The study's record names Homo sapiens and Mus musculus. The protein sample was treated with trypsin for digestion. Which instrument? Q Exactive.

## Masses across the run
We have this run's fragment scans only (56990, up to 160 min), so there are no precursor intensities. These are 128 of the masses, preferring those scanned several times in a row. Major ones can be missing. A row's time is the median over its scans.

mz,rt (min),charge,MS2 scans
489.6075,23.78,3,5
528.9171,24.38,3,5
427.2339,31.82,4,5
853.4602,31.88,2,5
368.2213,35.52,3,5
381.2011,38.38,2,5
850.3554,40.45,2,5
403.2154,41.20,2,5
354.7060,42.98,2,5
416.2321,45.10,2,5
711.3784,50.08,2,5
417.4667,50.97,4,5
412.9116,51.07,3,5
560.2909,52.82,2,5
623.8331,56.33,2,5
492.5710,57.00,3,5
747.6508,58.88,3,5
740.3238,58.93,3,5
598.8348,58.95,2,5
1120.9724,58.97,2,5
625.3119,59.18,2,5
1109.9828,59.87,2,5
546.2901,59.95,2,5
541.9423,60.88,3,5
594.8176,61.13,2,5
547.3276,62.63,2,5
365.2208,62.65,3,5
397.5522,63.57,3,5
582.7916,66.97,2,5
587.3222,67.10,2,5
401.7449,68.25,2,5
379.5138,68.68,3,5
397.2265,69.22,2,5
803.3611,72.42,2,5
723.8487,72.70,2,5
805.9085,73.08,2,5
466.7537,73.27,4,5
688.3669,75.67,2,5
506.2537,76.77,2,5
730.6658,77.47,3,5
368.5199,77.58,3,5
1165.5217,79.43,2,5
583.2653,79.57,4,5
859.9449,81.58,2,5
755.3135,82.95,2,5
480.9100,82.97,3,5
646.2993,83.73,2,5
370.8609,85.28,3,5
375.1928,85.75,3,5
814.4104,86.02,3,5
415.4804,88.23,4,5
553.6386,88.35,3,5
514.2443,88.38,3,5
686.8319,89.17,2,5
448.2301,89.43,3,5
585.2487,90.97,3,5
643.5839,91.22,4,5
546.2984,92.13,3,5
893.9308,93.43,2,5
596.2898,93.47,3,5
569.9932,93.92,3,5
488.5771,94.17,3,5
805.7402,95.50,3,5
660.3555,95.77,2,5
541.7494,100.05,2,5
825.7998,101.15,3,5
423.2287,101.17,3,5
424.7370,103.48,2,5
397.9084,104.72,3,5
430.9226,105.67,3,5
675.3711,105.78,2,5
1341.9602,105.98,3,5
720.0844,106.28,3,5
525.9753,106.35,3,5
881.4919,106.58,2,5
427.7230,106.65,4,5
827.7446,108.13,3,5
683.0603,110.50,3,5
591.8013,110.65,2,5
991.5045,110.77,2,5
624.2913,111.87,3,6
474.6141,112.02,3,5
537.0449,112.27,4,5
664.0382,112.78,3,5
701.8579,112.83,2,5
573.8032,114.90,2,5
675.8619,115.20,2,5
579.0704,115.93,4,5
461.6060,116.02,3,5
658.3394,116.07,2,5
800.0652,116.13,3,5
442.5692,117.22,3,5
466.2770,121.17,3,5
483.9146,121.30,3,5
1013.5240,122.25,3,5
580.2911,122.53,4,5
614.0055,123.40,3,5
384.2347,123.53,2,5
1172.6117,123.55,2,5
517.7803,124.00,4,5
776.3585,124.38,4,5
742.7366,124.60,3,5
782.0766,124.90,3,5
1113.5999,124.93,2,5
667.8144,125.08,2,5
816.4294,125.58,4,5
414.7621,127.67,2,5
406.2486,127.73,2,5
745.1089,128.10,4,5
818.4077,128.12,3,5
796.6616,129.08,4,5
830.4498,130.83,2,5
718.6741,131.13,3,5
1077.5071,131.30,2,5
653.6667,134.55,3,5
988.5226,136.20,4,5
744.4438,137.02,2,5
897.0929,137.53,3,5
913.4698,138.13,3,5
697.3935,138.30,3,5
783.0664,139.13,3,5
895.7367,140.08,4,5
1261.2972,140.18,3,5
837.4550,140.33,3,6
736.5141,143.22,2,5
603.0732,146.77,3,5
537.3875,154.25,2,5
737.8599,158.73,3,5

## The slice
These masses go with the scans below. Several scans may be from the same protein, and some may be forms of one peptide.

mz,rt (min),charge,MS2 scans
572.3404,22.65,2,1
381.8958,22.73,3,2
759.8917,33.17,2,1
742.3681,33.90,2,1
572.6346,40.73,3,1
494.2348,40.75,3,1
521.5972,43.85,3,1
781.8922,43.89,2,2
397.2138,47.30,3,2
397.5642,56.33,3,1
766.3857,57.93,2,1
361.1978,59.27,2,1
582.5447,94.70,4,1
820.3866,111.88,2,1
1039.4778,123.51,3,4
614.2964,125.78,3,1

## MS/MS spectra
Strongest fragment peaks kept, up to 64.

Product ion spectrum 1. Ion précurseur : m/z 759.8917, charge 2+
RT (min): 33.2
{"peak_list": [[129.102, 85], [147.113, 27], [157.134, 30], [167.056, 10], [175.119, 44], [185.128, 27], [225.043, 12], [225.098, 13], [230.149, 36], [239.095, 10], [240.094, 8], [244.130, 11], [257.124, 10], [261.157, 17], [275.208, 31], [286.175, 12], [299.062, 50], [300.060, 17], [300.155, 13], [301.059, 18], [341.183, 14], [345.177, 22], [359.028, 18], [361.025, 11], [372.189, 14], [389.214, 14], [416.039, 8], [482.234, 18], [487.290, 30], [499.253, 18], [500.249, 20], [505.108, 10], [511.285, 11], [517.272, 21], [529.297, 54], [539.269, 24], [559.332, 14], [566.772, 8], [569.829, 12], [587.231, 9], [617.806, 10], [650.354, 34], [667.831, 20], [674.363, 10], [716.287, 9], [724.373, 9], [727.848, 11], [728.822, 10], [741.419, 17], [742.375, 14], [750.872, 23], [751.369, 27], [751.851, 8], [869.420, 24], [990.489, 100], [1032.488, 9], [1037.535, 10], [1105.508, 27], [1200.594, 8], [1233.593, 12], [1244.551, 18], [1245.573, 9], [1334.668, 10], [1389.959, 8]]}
Call: ALTKDPQDYPDKK
Certainty: confident
Ion assignments: 147.11 y1, 275.21 y2, 487.29 y4, 650.35 y5, 990.49 y8, 1105.51 y9, 1233.59 y10, 1334.67 y11, 667.83 y11 2+, 724.37 y12 2+, 185.13 b2, 286.18 b3, 529.30 b5, 869.42 b8, 1032.49 b9, 129.10 y1-H2O, 511.29 b5-H2O, 157.13 a2, 751.37 parent-NH3 2+, 341.18 internal KDP, 345.18 internal TKD, 716.29 internal PQDYPD

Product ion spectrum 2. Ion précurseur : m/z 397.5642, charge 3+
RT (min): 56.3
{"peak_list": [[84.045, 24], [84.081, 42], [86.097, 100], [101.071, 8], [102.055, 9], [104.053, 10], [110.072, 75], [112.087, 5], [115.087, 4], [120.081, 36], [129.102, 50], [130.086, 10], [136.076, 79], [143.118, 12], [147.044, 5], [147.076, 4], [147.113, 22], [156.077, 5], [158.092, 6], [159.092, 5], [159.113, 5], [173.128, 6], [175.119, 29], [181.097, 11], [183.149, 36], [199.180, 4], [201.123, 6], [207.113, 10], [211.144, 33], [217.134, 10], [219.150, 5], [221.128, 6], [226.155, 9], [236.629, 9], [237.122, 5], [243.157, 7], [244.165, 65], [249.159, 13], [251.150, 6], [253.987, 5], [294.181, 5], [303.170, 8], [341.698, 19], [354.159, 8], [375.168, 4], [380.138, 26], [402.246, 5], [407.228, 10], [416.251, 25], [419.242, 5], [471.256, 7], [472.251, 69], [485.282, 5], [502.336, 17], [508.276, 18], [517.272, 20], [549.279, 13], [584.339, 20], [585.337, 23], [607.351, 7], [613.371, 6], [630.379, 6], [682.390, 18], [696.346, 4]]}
Call: SSKIPAVTYPK
Certainty: confident
Ion assignments: 147.11 y1, 244.17 y2, 407.23 y3, 508.28 y4, 607.35 y5, 303.17 b3, 416.25 b4, 584.34 b6, 129.10 y1-H2O, 130.09 y1-NH3, 226.16 y2-H2O, 147.08 a2, 84.08 immonium K-NH3, 86.10 immonium L/I, 136.08 immonium Y

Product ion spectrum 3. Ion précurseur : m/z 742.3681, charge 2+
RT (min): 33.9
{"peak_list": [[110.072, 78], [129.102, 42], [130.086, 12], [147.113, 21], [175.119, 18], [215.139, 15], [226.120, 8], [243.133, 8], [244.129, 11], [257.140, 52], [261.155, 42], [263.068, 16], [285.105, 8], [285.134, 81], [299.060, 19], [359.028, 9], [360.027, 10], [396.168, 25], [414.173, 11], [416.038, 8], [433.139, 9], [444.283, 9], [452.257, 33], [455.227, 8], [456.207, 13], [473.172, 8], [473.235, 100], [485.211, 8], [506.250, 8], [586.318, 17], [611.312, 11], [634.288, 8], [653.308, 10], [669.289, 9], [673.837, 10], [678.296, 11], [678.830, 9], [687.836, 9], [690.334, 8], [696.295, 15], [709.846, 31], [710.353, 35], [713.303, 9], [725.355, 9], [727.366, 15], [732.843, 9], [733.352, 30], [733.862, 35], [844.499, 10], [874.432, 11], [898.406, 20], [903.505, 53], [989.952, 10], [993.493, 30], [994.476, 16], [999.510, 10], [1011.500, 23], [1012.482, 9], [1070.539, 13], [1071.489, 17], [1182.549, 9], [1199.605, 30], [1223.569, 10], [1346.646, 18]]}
Call: HFEANNGKLPDNK
Certainty: confident
Ion assignments: 147.11 y1, 261.16 y2, 473.24 y4, 586.32 y5, 999.51 y9, 1070.54 y10, 1199.61 y11, 1346.65 y12, 673.84 y12 2+, 285.13 b2, 414.17 b3, 485.21 b4, 713.30 b6, 898.41 b8, 1011.50 b9, 506.25 b9 2+, 1223.57 b11, 129.10 y1-H2O, 130.09 y1-NH3, 244.13 y2-NH3, 455.23 y4-H2O, 456.21 y4-NH3, 396.17 b3-H2O, 993.49 b9-H2O, 994.48 b9-NH3, 257.14 a2, 733.35 parent-H2O 2+, 733.86 parent-NH3 2+, 110.07 immonium H

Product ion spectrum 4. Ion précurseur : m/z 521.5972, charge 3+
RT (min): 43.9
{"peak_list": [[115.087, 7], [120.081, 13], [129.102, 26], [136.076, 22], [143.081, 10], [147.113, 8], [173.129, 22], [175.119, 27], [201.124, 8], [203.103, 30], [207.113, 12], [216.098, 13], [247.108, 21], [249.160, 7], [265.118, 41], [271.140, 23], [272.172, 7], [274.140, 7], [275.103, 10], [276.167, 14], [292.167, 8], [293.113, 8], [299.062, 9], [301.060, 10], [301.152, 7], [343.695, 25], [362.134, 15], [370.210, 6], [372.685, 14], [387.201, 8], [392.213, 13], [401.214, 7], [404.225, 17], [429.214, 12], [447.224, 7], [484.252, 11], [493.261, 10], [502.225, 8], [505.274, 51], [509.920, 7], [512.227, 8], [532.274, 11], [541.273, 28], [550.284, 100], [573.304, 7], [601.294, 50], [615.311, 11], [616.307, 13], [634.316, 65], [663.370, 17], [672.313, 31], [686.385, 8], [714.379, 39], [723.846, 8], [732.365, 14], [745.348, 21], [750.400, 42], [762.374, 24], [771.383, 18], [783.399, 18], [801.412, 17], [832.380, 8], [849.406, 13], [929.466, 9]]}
Call: VSREELSQETQTR
Certainty: confident
Ion assignments: 175.12 y1, 276.17 y2, 404.23 y3, 505.27 y4, 634.32 y5, 762.37 y6, 849.41 y7, 732.37 y12 2+, 601.29 b5, 301.15 b5 2+, 714.38 b6, 801.41 b7, 929.47 b8, 387.20 y3-NH3, 616.31 y5-H2O, 745.35 y6-NH3, 372.69 y6-H2O 2+, 832.38 y7-NH3, 723.85 y12-NH3 2+, 783.40 b7-H2O, 573.30 a5, 686.39 a6, 502.23 internal SREE

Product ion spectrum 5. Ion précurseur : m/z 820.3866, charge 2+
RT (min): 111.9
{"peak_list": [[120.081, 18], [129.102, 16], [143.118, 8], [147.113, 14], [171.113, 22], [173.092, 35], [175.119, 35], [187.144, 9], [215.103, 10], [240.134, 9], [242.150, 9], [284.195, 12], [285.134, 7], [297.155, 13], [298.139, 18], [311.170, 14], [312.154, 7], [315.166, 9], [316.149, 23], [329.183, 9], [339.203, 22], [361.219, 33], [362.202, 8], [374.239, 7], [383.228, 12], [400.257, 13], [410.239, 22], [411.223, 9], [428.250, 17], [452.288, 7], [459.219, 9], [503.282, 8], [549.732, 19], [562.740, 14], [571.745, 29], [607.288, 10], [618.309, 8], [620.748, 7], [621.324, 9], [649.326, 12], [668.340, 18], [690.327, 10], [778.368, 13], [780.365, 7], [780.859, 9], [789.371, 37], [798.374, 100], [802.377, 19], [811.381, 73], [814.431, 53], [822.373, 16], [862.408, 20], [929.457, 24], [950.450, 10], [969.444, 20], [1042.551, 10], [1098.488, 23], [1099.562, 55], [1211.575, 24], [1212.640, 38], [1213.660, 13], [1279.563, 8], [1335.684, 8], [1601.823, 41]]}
Call: AVLVDLEPGTMDSVR, carrying a calcium ion in place of two protons (+37.947 Da) at an undetermined site
Certainty: fairly confident
Ion assignments: 175.12 y1, 361.22 y3, 607.29 y5, 862.41 y8, 171.11 b2, 284.20 b3, 649.33 b6, 778.37 b7, 1279.56 b12, 459.22 y4-NH3, 690.33 y6-H2O, 620.75 y11-NH3 2+, 143.12 a2, 621.32 a6, 811.38 parent-H2O 2+

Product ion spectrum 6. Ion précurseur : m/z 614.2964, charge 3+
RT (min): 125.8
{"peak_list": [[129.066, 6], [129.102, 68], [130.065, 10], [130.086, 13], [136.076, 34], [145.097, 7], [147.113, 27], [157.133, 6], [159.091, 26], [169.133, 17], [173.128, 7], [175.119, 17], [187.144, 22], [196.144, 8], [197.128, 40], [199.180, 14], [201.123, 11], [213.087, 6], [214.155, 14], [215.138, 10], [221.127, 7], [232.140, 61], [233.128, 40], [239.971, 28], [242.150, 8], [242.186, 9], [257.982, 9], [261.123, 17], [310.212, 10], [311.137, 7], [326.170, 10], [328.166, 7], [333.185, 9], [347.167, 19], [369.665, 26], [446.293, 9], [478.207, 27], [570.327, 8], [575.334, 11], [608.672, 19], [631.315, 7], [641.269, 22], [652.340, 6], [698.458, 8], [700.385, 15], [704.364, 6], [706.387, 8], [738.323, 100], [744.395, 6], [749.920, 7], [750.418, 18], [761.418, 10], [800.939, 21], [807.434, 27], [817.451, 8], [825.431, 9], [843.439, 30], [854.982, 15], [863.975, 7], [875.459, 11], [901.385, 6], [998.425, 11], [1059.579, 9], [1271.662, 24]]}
Call: GKYFVTFPYPYMN[Deamidated]GR
Certainty: confident
Ion assignments: 175.12 y1, 232.14 y2, 347.17 y3, 478.21 y4, 641.27 y5, 738.32 y6, 369.67 y6 2+, 901.39 y7, 843.44 b7, 825.43 b7-H2O, 136.08 immonium Y

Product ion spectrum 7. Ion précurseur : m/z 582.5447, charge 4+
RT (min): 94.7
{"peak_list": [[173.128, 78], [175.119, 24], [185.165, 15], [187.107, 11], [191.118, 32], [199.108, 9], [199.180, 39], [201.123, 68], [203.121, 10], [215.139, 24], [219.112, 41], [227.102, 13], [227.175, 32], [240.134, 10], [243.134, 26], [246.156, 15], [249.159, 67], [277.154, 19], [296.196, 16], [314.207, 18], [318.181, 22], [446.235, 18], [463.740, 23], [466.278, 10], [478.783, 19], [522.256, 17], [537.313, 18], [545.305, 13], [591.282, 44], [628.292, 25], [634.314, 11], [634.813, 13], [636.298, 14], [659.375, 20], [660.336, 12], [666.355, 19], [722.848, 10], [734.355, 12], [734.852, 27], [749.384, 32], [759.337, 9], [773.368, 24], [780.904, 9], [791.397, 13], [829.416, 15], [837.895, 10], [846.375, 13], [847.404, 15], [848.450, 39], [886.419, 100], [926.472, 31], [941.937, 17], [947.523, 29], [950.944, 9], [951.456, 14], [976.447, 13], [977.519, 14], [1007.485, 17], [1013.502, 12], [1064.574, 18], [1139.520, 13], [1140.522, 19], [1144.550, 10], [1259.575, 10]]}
Call: ISILEPETGKDMSPYEAYKR
Certainty: confident
Ion assignments: 175.12 y1, 466.28 y3, 537.31 y4, 666.36 y5, 829.42 y6, 926.47 y7, 463.74 y7 2+, 1013.50 y8, 1144.55 y9, 1259.58 y10, 722.85 y12 2+, 773.37 y13 2+, 837.90 y14 2+, 886.42 y15 2+, 591.28 y15 3+, 950.94 y16 2+, 1007.49 y17 2+, 201.12 b2, 314.21 b3, 941.94 y16-H2O 2+, 296.20 b3-H2O, 173.13 a2, 199.11 internal EP-CO, 199.18 internal IL-CO, 215.14 internal LE-CO, 227.10 internal EP, 227.18 internal IL, 243.13 internal LE, 628.29 internal PETGKD

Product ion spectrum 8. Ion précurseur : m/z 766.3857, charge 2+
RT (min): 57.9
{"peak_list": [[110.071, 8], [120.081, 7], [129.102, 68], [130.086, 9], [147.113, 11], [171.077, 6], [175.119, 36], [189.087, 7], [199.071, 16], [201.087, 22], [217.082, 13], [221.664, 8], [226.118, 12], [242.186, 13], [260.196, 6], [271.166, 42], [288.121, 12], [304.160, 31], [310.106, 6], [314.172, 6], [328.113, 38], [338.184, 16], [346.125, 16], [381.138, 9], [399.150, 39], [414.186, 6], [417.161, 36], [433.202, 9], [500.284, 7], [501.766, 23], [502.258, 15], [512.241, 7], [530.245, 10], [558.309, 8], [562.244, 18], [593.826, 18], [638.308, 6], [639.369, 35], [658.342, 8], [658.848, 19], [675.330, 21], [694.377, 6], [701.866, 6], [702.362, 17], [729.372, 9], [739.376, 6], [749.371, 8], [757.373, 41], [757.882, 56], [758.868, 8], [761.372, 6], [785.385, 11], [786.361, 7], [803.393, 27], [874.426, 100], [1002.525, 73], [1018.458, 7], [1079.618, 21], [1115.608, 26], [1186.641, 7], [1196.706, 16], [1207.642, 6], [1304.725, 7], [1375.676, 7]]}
Call: ESEALKAQLEEER
Certainty: confident
Ion assignments: 175.12 y1, 304.16 y2, 433.20 y3, 562.24 y4, 675.33 y5, 803.39 y6, 874.43 y7, 1002.53 y8, 501.77 y8 2+, 1115.61 y9, 558.31 y9 2+, 1186.64 y10, 593.83 y10 2+, 701.87 y12 2+, 217.08 b2, 346.13 b3, 417.16 b4, 530.25 b5, 658.34 b6, 729.37 b7, 785.39 y6-H2O, 786.36 y6-NH3, 199.07 b2-H2O, 328.11 b3-H2O, 399.15 b4-H2O, 512.24 b5-H2O, 189.09 a2, 757.37 parent-H2O 2+, 757.88 parent-NH3 2+, 201.09 internal EA, 242.19 internal LK, 288.12 internal SEA, 314.17 internal EAL

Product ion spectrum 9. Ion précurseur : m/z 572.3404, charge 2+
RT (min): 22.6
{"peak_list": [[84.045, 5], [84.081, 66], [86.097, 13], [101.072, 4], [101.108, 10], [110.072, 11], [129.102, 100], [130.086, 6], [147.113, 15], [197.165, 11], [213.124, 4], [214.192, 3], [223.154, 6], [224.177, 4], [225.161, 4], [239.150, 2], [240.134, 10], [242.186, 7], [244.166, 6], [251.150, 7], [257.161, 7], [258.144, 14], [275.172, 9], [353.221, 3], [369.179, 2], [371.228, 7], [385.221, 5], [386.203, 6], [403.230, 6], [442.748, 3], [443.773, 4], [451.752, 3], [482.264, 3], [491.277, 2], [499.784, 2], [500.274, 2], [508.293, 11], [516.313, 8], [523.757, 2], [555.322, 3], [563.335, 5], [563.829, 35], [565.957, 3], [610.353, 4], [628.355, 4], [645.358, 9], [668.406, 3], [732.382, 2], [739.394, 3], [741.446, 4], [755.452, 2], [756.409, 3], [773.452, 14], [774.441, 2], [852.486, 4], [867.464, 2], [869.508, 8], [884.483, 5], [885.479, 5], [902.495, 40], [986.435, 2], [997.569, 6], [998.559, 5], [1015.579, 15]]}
Call: KIEKEIQQK
Certainty: confident
Ion assignments: 147.11 y1, 275.17 y2, 403.23 y3, 516.31 y4, 645.36 y5, 773.45 y6, 902.50 y7, 451.75 y7 2+, 1015.58 y8, 508.29 y8 2+, 242.19 b2, 371.23 b3, 741.45 b6, 869.51 b7, 997.57 b8, 129.10 y1-H2O, 130.09 y1-NH3, 257.16 y2-H2O, 258.14 y2-NH3, 385.22 y3-H2O, 386.20 y3-NH3, 884.48 y7-H2O, 442.75 y7-H2O 2+, 998.56 y8-NH3, 499.78 y8-NH3 2+, 224.18 b2-H2O, 225.16 b2-NH3, 353.22 b3-H2O, 610.35 b5-H2O, 852.49 b7-NH3, 101.11 a1, 214.19 a2, 563.34 parent-H2O 2+, 563.83 parent-NH3 2+, 500.27 internal IEKE, 84.05 immonium E-H2O, 84.08 immonium K-NH3, 86.10 immonium L/I, 101.07 immonium Q, 885.48 y7-H2O M+1

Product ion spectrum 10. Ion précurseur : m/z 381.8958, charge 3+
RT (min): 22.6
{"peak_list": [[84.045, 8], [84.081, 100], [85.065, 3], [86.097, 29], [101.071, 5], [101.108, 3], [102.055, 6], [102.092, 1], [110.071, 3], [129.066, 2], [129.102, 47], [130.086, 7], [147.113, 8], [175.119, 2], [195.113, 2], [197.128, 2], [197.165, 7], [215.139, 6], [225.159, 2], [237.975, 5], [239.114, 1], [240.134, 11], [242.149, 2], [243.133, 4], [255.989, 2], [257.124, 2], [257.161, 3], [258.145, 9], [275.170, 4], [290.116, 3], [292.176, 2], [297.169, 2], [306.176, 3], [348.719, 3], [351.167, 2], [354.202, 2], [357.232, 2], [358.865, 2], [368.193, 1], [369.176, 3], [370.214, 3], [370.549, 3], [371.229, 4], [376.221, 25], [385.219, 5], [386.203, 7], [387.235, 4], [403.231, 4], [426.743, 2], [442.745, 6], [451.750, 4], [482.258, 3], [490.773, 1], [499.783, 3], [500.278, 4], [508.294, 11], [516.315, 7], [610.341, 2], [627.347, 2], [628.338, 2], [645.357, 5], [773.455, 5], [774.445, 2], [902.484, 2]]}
Same neutral mass as scan 9, in a different charge state and at about the same time. Recurring here: scan 9's y2, y3, y4, y5, y6, y7, y7 2+ and y8 2+.
Call: KIEKEIQQK
Certainty: confident
Ion assignments: 147.11 y1, 275.17 y2, 403.23 y3, 516.32 y4, 645.36 y5, 773.46 y6, 387.24 y6 2+, 902.48 y7, 451.75 y7 2+, 508.29 y8 2+, 371.23 b3, 129.10 y1-H2O, 130.09 y1-NH3, 257.16 y2-H2O, 258.15 y2-NH3, 385.22 y3-H2O, 386.20 y3-NH3, 627.35 y5-H2O, 628.34 y5-NH3, 442.75 y7-H2O 2+, 499.78 y8-NH3 2+, 225.16 b2-NH3, 354.20 b3-NH3, 306.18 b5-NH3 2+, 426.74 b7-NH3 2+, 490.77 b8-NH3 2+, 101.11 a1, 376.22 parent-NH3 3+, 84.05 immonium E-H2O, 84.08 immonium K-NH3, 86.10 immonium L/I, 101.07 immonium Q, 102.06 immonium E

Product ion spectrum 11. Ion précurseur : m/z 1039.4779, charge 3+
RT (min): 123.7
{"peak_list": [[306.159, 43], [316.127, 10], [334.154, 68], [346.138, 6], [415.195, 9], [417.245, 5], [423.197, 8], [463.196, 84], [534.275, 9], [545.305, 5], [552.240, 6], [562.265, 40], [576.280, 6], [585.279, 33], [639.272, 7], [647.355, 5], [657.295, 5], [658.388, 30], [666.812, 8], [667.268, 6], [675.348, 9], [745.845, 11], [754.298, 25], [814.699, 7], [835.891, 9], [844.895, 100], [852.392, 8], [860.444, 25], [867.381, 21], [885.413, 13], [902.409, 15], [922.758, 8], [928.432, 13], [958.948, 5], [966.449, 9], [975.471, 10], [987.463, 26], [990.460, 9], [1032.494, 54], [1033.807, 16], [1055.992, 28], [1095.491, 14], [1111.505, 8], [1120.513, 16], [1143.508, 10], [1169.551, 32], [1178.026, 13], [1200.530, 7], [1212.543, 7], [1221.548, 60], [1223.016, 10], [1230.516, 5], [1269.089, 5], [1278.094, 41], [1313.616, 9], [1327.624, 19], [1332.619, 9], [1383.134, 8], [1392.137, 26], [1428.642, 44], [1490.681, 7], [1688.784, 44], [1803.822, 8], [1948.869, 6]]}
Call: FWEVISDEHGIDPTGTYHGDSDLQLER
Certainty: confident
Ion assignments: 417.25 y3, 545.31 y4, 658.39 y5, 860.44 y7, 975.47 y8, 1032.49 y9, 1169.55 y10, 585.28 y10 2+, 1332.62 y11, 666.81 y11 2+, 1490.68 y13, 745.85 y13 2+, 1688.78 y15, 844.90 y15 2+, 1803.82 y16, 902.41 y16 2+, 958.95 y17 2+, 987.46 y18 2+, 1055.99 y19 2+, 1120.51 y20 2+, 1178.03 y21 2+, 1221.55 y22 2+, 1278.09 y23 2+, 1327.62 y24 2+, 885.41 y24 3+, 1392.14 y25 2+, 928.43 y25 3+, 990.46 y26 3+, 334.15 b2, 463.20 b3, 562.27 b4, 675.35 b5, 1143.51 b9, 1200.53 b10, 1313.62 b11, 1428.64 b12, 576.28 y10-H2O 2+, 835.89 y15-H2O 2+, 1111.51 y20-H2O 2+, 1212.54 y22-H2O 2+, 1269.09 y23-H2O 2+, 1383.13 y25-H2O 2+, 306.16 a2, 647.36 a5, 1033.81 parent-NH3 3+, 316.13 internal WE, 415.20 internal WEV, 423.20 internal HGID, 657.30 internal PTGTYH

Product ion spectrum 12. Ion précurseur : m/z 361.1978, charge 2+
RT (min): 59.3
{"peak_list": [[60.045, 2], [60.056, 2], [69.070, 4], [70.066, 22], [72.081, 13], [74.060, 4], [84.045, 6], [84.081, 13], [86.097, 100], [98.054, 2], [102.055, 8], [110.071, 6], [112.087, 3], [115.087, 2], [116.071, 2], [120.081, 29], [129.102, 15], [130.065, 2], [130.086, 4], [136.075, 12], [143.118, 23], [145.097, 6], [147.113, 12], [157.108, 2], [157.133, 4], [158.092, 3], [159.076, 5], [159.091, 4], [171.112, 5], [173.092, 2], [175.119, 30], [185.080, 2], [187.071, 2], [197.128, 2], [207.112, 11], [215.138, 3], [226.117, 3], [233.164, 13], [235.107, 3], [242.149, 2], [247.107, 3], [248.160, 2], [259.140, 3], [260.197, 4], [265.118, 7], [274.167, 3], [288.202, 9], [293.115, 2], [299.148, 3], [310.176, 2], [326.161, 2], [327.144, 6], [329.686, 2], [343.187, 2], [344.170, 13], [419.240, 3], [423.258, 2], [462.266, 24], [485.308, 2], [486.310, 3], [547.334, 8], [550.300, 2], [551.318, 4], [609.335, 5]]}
Call: SATSSLR
Certainty: fairly confident
Ion assignments: 175.12 y1, 288.20 y2, 462.27 y4, 159.08 b2, 157.11 y1-H2O, 158.09 y1-NH3, 60.05 a1, 74.06 immonium T, 86.10 immonium L/I, 112.09 immonium R-NH3

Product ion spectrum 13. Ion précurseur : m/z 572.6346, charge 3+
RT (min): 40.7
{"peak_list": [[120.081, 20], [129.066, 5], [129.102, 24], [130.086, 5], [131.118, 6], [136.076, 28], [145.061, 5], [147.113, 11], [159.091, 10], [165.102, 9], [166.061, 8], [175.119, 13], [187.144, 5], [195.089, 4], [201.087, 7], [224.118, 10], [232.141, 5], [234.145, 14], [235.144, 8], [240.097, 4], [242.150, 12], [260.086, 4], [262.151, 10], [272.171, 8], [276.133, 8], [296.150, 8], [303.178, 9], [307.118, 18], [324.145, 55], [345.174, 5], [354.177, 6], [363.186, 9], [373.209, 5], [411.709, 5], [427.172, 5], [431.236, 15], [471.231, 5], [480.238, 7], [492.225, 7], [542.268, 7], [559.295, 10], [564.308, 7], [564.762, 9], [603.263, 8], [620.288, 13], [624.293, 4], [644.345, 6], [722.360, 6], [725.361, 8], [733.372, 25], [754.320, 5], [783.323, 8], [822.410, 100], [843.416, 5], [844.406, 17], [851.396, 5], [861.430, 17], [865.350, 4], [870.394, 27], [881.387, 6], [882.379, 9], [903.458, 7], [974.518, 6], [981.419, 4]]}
Call: QKQQQTLQLQEESK
Certainty: confident
Ion assignments: 147.11 y1, 234.15 y2, 363.19 y3, 492.23 y4, 620.29 y5, 733.37 y6, 861.43 y7, 974.52 y8, 129.10 y1-H2O, 130.09 y1-NH3, 345.17 y3-H2O, 603.26 y5-NH3, 843.42 y7-H2O, 844.41 y7-NH3, 120.08 b2-H2O 2+, 725.36 b6-NH3

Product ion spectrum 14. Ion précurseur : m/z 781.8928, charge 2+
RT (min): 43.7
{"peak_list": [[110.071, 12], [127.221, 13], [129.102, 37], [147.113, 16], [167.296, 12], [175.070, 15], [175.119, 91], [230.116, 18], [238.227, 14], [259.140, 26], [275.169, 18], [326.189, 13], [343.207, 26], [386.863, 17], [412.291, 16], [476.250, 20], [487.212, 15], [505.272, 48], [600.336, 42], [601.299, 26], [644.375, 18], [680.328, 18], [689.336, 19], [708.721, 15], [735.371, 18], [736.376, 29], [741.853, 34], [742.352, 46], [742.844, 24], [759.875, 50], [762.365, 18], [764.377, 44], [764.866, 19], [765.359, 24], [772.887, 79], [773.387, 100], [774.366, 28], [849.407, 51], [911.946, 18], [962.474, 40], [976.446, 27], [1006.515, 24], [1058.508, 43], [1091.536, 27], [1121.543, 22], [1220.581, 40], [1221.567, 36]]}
The same neutral mass as scan 4, at another charge and at about the same time. The peaks in common include scan 4's b5, y1, y4, y6 and y7.
Call: VSREELSQETQTR
Certainty: confident
Ion assignments: 175.12 y1, 505.27 y4, 762.37 y6, 849.41 y7, 962.47 y8, 1091.54 y9, 1220.58 y10, 343.21 b3, 601.30 b5, 1058.51 b9, 259.14 y2-NH3, 680.33 y11-NH3 2+, 326.19 b3-NH3, 772.89 parent-H2O 2+, 773.39 parent-NH3 2+, 230.12 internal TQ, 487.21 internal QETQ

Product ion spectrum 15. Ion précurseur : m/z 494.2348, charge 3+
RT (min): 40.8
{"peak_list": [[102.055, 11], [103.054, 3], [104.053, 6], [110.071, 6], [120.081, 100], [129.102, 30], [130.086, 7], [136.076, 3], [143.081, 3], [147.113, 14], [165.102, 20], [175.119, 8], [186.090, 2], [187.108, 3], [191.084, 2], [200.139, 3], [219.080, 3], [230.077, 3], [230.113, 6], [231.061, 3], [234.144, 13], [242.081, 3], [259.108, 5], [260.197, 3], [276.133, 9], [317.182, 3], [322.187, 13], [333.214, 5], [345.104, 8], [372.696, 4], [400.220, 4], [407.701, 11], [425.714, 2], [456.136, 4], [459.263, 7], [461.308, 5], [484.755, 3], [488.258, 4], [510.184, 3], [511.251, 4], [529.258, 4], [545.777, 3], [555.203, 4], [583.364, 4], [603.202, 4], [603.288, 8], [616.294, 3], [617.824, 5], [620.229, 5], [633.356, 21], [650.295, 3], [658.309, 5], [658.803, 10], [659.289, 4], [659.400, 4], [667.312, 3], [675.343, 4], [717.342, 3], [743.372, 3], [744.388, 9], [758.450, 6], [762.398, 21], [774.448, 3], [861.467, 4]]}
Call: FQDDNVEGDKVSK
Certainty: confident
Ion assignments: 147.11 y1, 234.14 y2, 333.21 y3, 461.31 y4, 633.36 y6, 317.18 y6 2+, 762.40 y7, 861.47 y8, 488.26 y9 2+, 545.78 y10 2+, 603.29 y11 2+, 667.31 y12 2+, 276.13 b2, 620.23 b5, 129.10 y1-H2O, 130.09 y1-NH3, 744.39 y7-H2O, 372.70 y7-H2O 2+, 658.31 y12-H2O 2+, 259.11 b2-NH3, 603.20 b5-NH3, 659.29 b12-NH3 2+, 187.11 internal VS, 230.08 internal DN, 231.06 internal DD, 345.10 internal DDN, 400.22 internal GDKV, 102.06 immonium E, 120.08 immonium F

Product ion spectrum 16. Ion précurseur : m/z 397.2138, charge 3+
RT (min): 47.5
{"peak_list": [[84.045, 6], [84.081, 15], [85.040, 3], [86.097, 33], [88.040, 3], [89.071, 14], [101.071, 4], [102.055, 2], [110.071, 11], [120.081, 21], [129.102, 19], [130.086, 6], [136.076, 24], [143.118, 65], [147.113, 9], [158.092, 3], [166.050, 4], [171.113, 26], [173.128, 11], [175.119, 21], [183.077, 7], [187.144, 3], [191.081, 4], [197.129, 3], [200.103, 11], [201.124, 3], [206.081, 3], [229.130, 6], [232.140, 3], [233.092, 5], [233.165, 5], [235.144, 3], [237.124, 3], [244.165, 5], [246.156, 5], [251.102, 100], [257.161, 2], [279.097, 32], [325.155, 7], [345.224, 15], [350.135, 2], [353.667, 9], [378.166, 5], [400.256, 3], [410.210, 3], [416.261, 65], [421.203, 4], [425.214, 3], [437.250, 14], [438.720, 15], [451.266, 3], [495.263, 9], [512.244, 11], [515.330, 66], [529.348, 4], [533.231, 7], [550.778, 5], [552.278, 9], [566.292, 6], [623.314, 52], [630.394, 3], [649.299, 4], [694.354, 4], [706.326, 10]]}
Call: SLGLSDEEIVK
Certainty: tentative
Ion assignments: 147.11 y1, 410.21 y7 2+, 495.26 y9 2+, 201.12 b2, 129.10 y1-H2O, 130.09 y1-NH3, 173.13 a2, 84.05 immonium E-H2O, 84.08 immonium K-NH3, 86.10 immonium L/I, 88.04 immonium D, 102.06 immonium E

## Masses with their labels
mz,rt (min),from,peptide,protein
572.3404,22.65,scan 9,KIEKEIQQK,LARS1
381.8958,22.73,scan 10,KIEKEIQQK,LARS1
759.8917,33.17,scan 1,ALTKDPQDYPDKK,POLA1
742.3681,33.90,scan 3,HFEANNGKLPDNK,LARS1
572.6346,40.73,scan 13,QKQQQTLQLQEESK,EVPL
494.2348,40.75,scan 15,FQDDNVEGDKVSK,NUP205
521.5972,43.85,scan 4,VSREELSQETQTR,EVPL
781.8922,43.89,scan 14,VSREELSQETQTR,EVPL
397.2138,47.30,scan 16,SLGLSDEEIVK (only a guess),"LARS1, if the peptide is right"
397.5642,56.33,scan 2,SSKIPAVTYPK,TRMT10C
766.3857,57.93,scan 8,ESEALKAQLEEER,EVPL
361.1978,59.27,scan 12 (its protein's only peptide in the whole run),SATSSLR,INO80 (rests on one peptide)
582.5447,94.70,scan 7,ISILEPETGKDMSPYEAYKR,EVPL
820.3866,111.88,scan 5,"AVLVDLEPGTMDSVR, carrying a calcium ion in place of two protons (+37.947 Da) at an undetermined site",TUBB4B (or a close relative)
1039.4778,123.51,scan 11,FWEVISDEHGIDPTGTYHGDSDLQLER,TUBB4B (or a close relative)
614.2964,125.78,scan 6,GKYFVTFPYPYMN[Deamidated]GR,LARS1

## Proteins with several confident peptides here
- Scans 3, 6, 9 and 10: 3 peptides of Leucine--tRNA ligase, cytoplasmic (LARS1, Q9P2J5). These scans cover residues 15-23, 44-58 and 958-970 of its 1176 residues. Scan 16 may belong here too.
- Scans 4, 7, 8, 13 and 14: 4 peptides of Envoplakin (EVPL, Q92817). These scans cover residues 913-925, 1605-1618, 1666-1678 and 1686-1705 of its 2033 residues.
- Scans 5 and 11: 2 peptides of Tubulin beta-4B chain (TUBB4B, P68371). These scans cover residues 20-46 and 63-77 of its 445 residues. Each could also come from a close relative.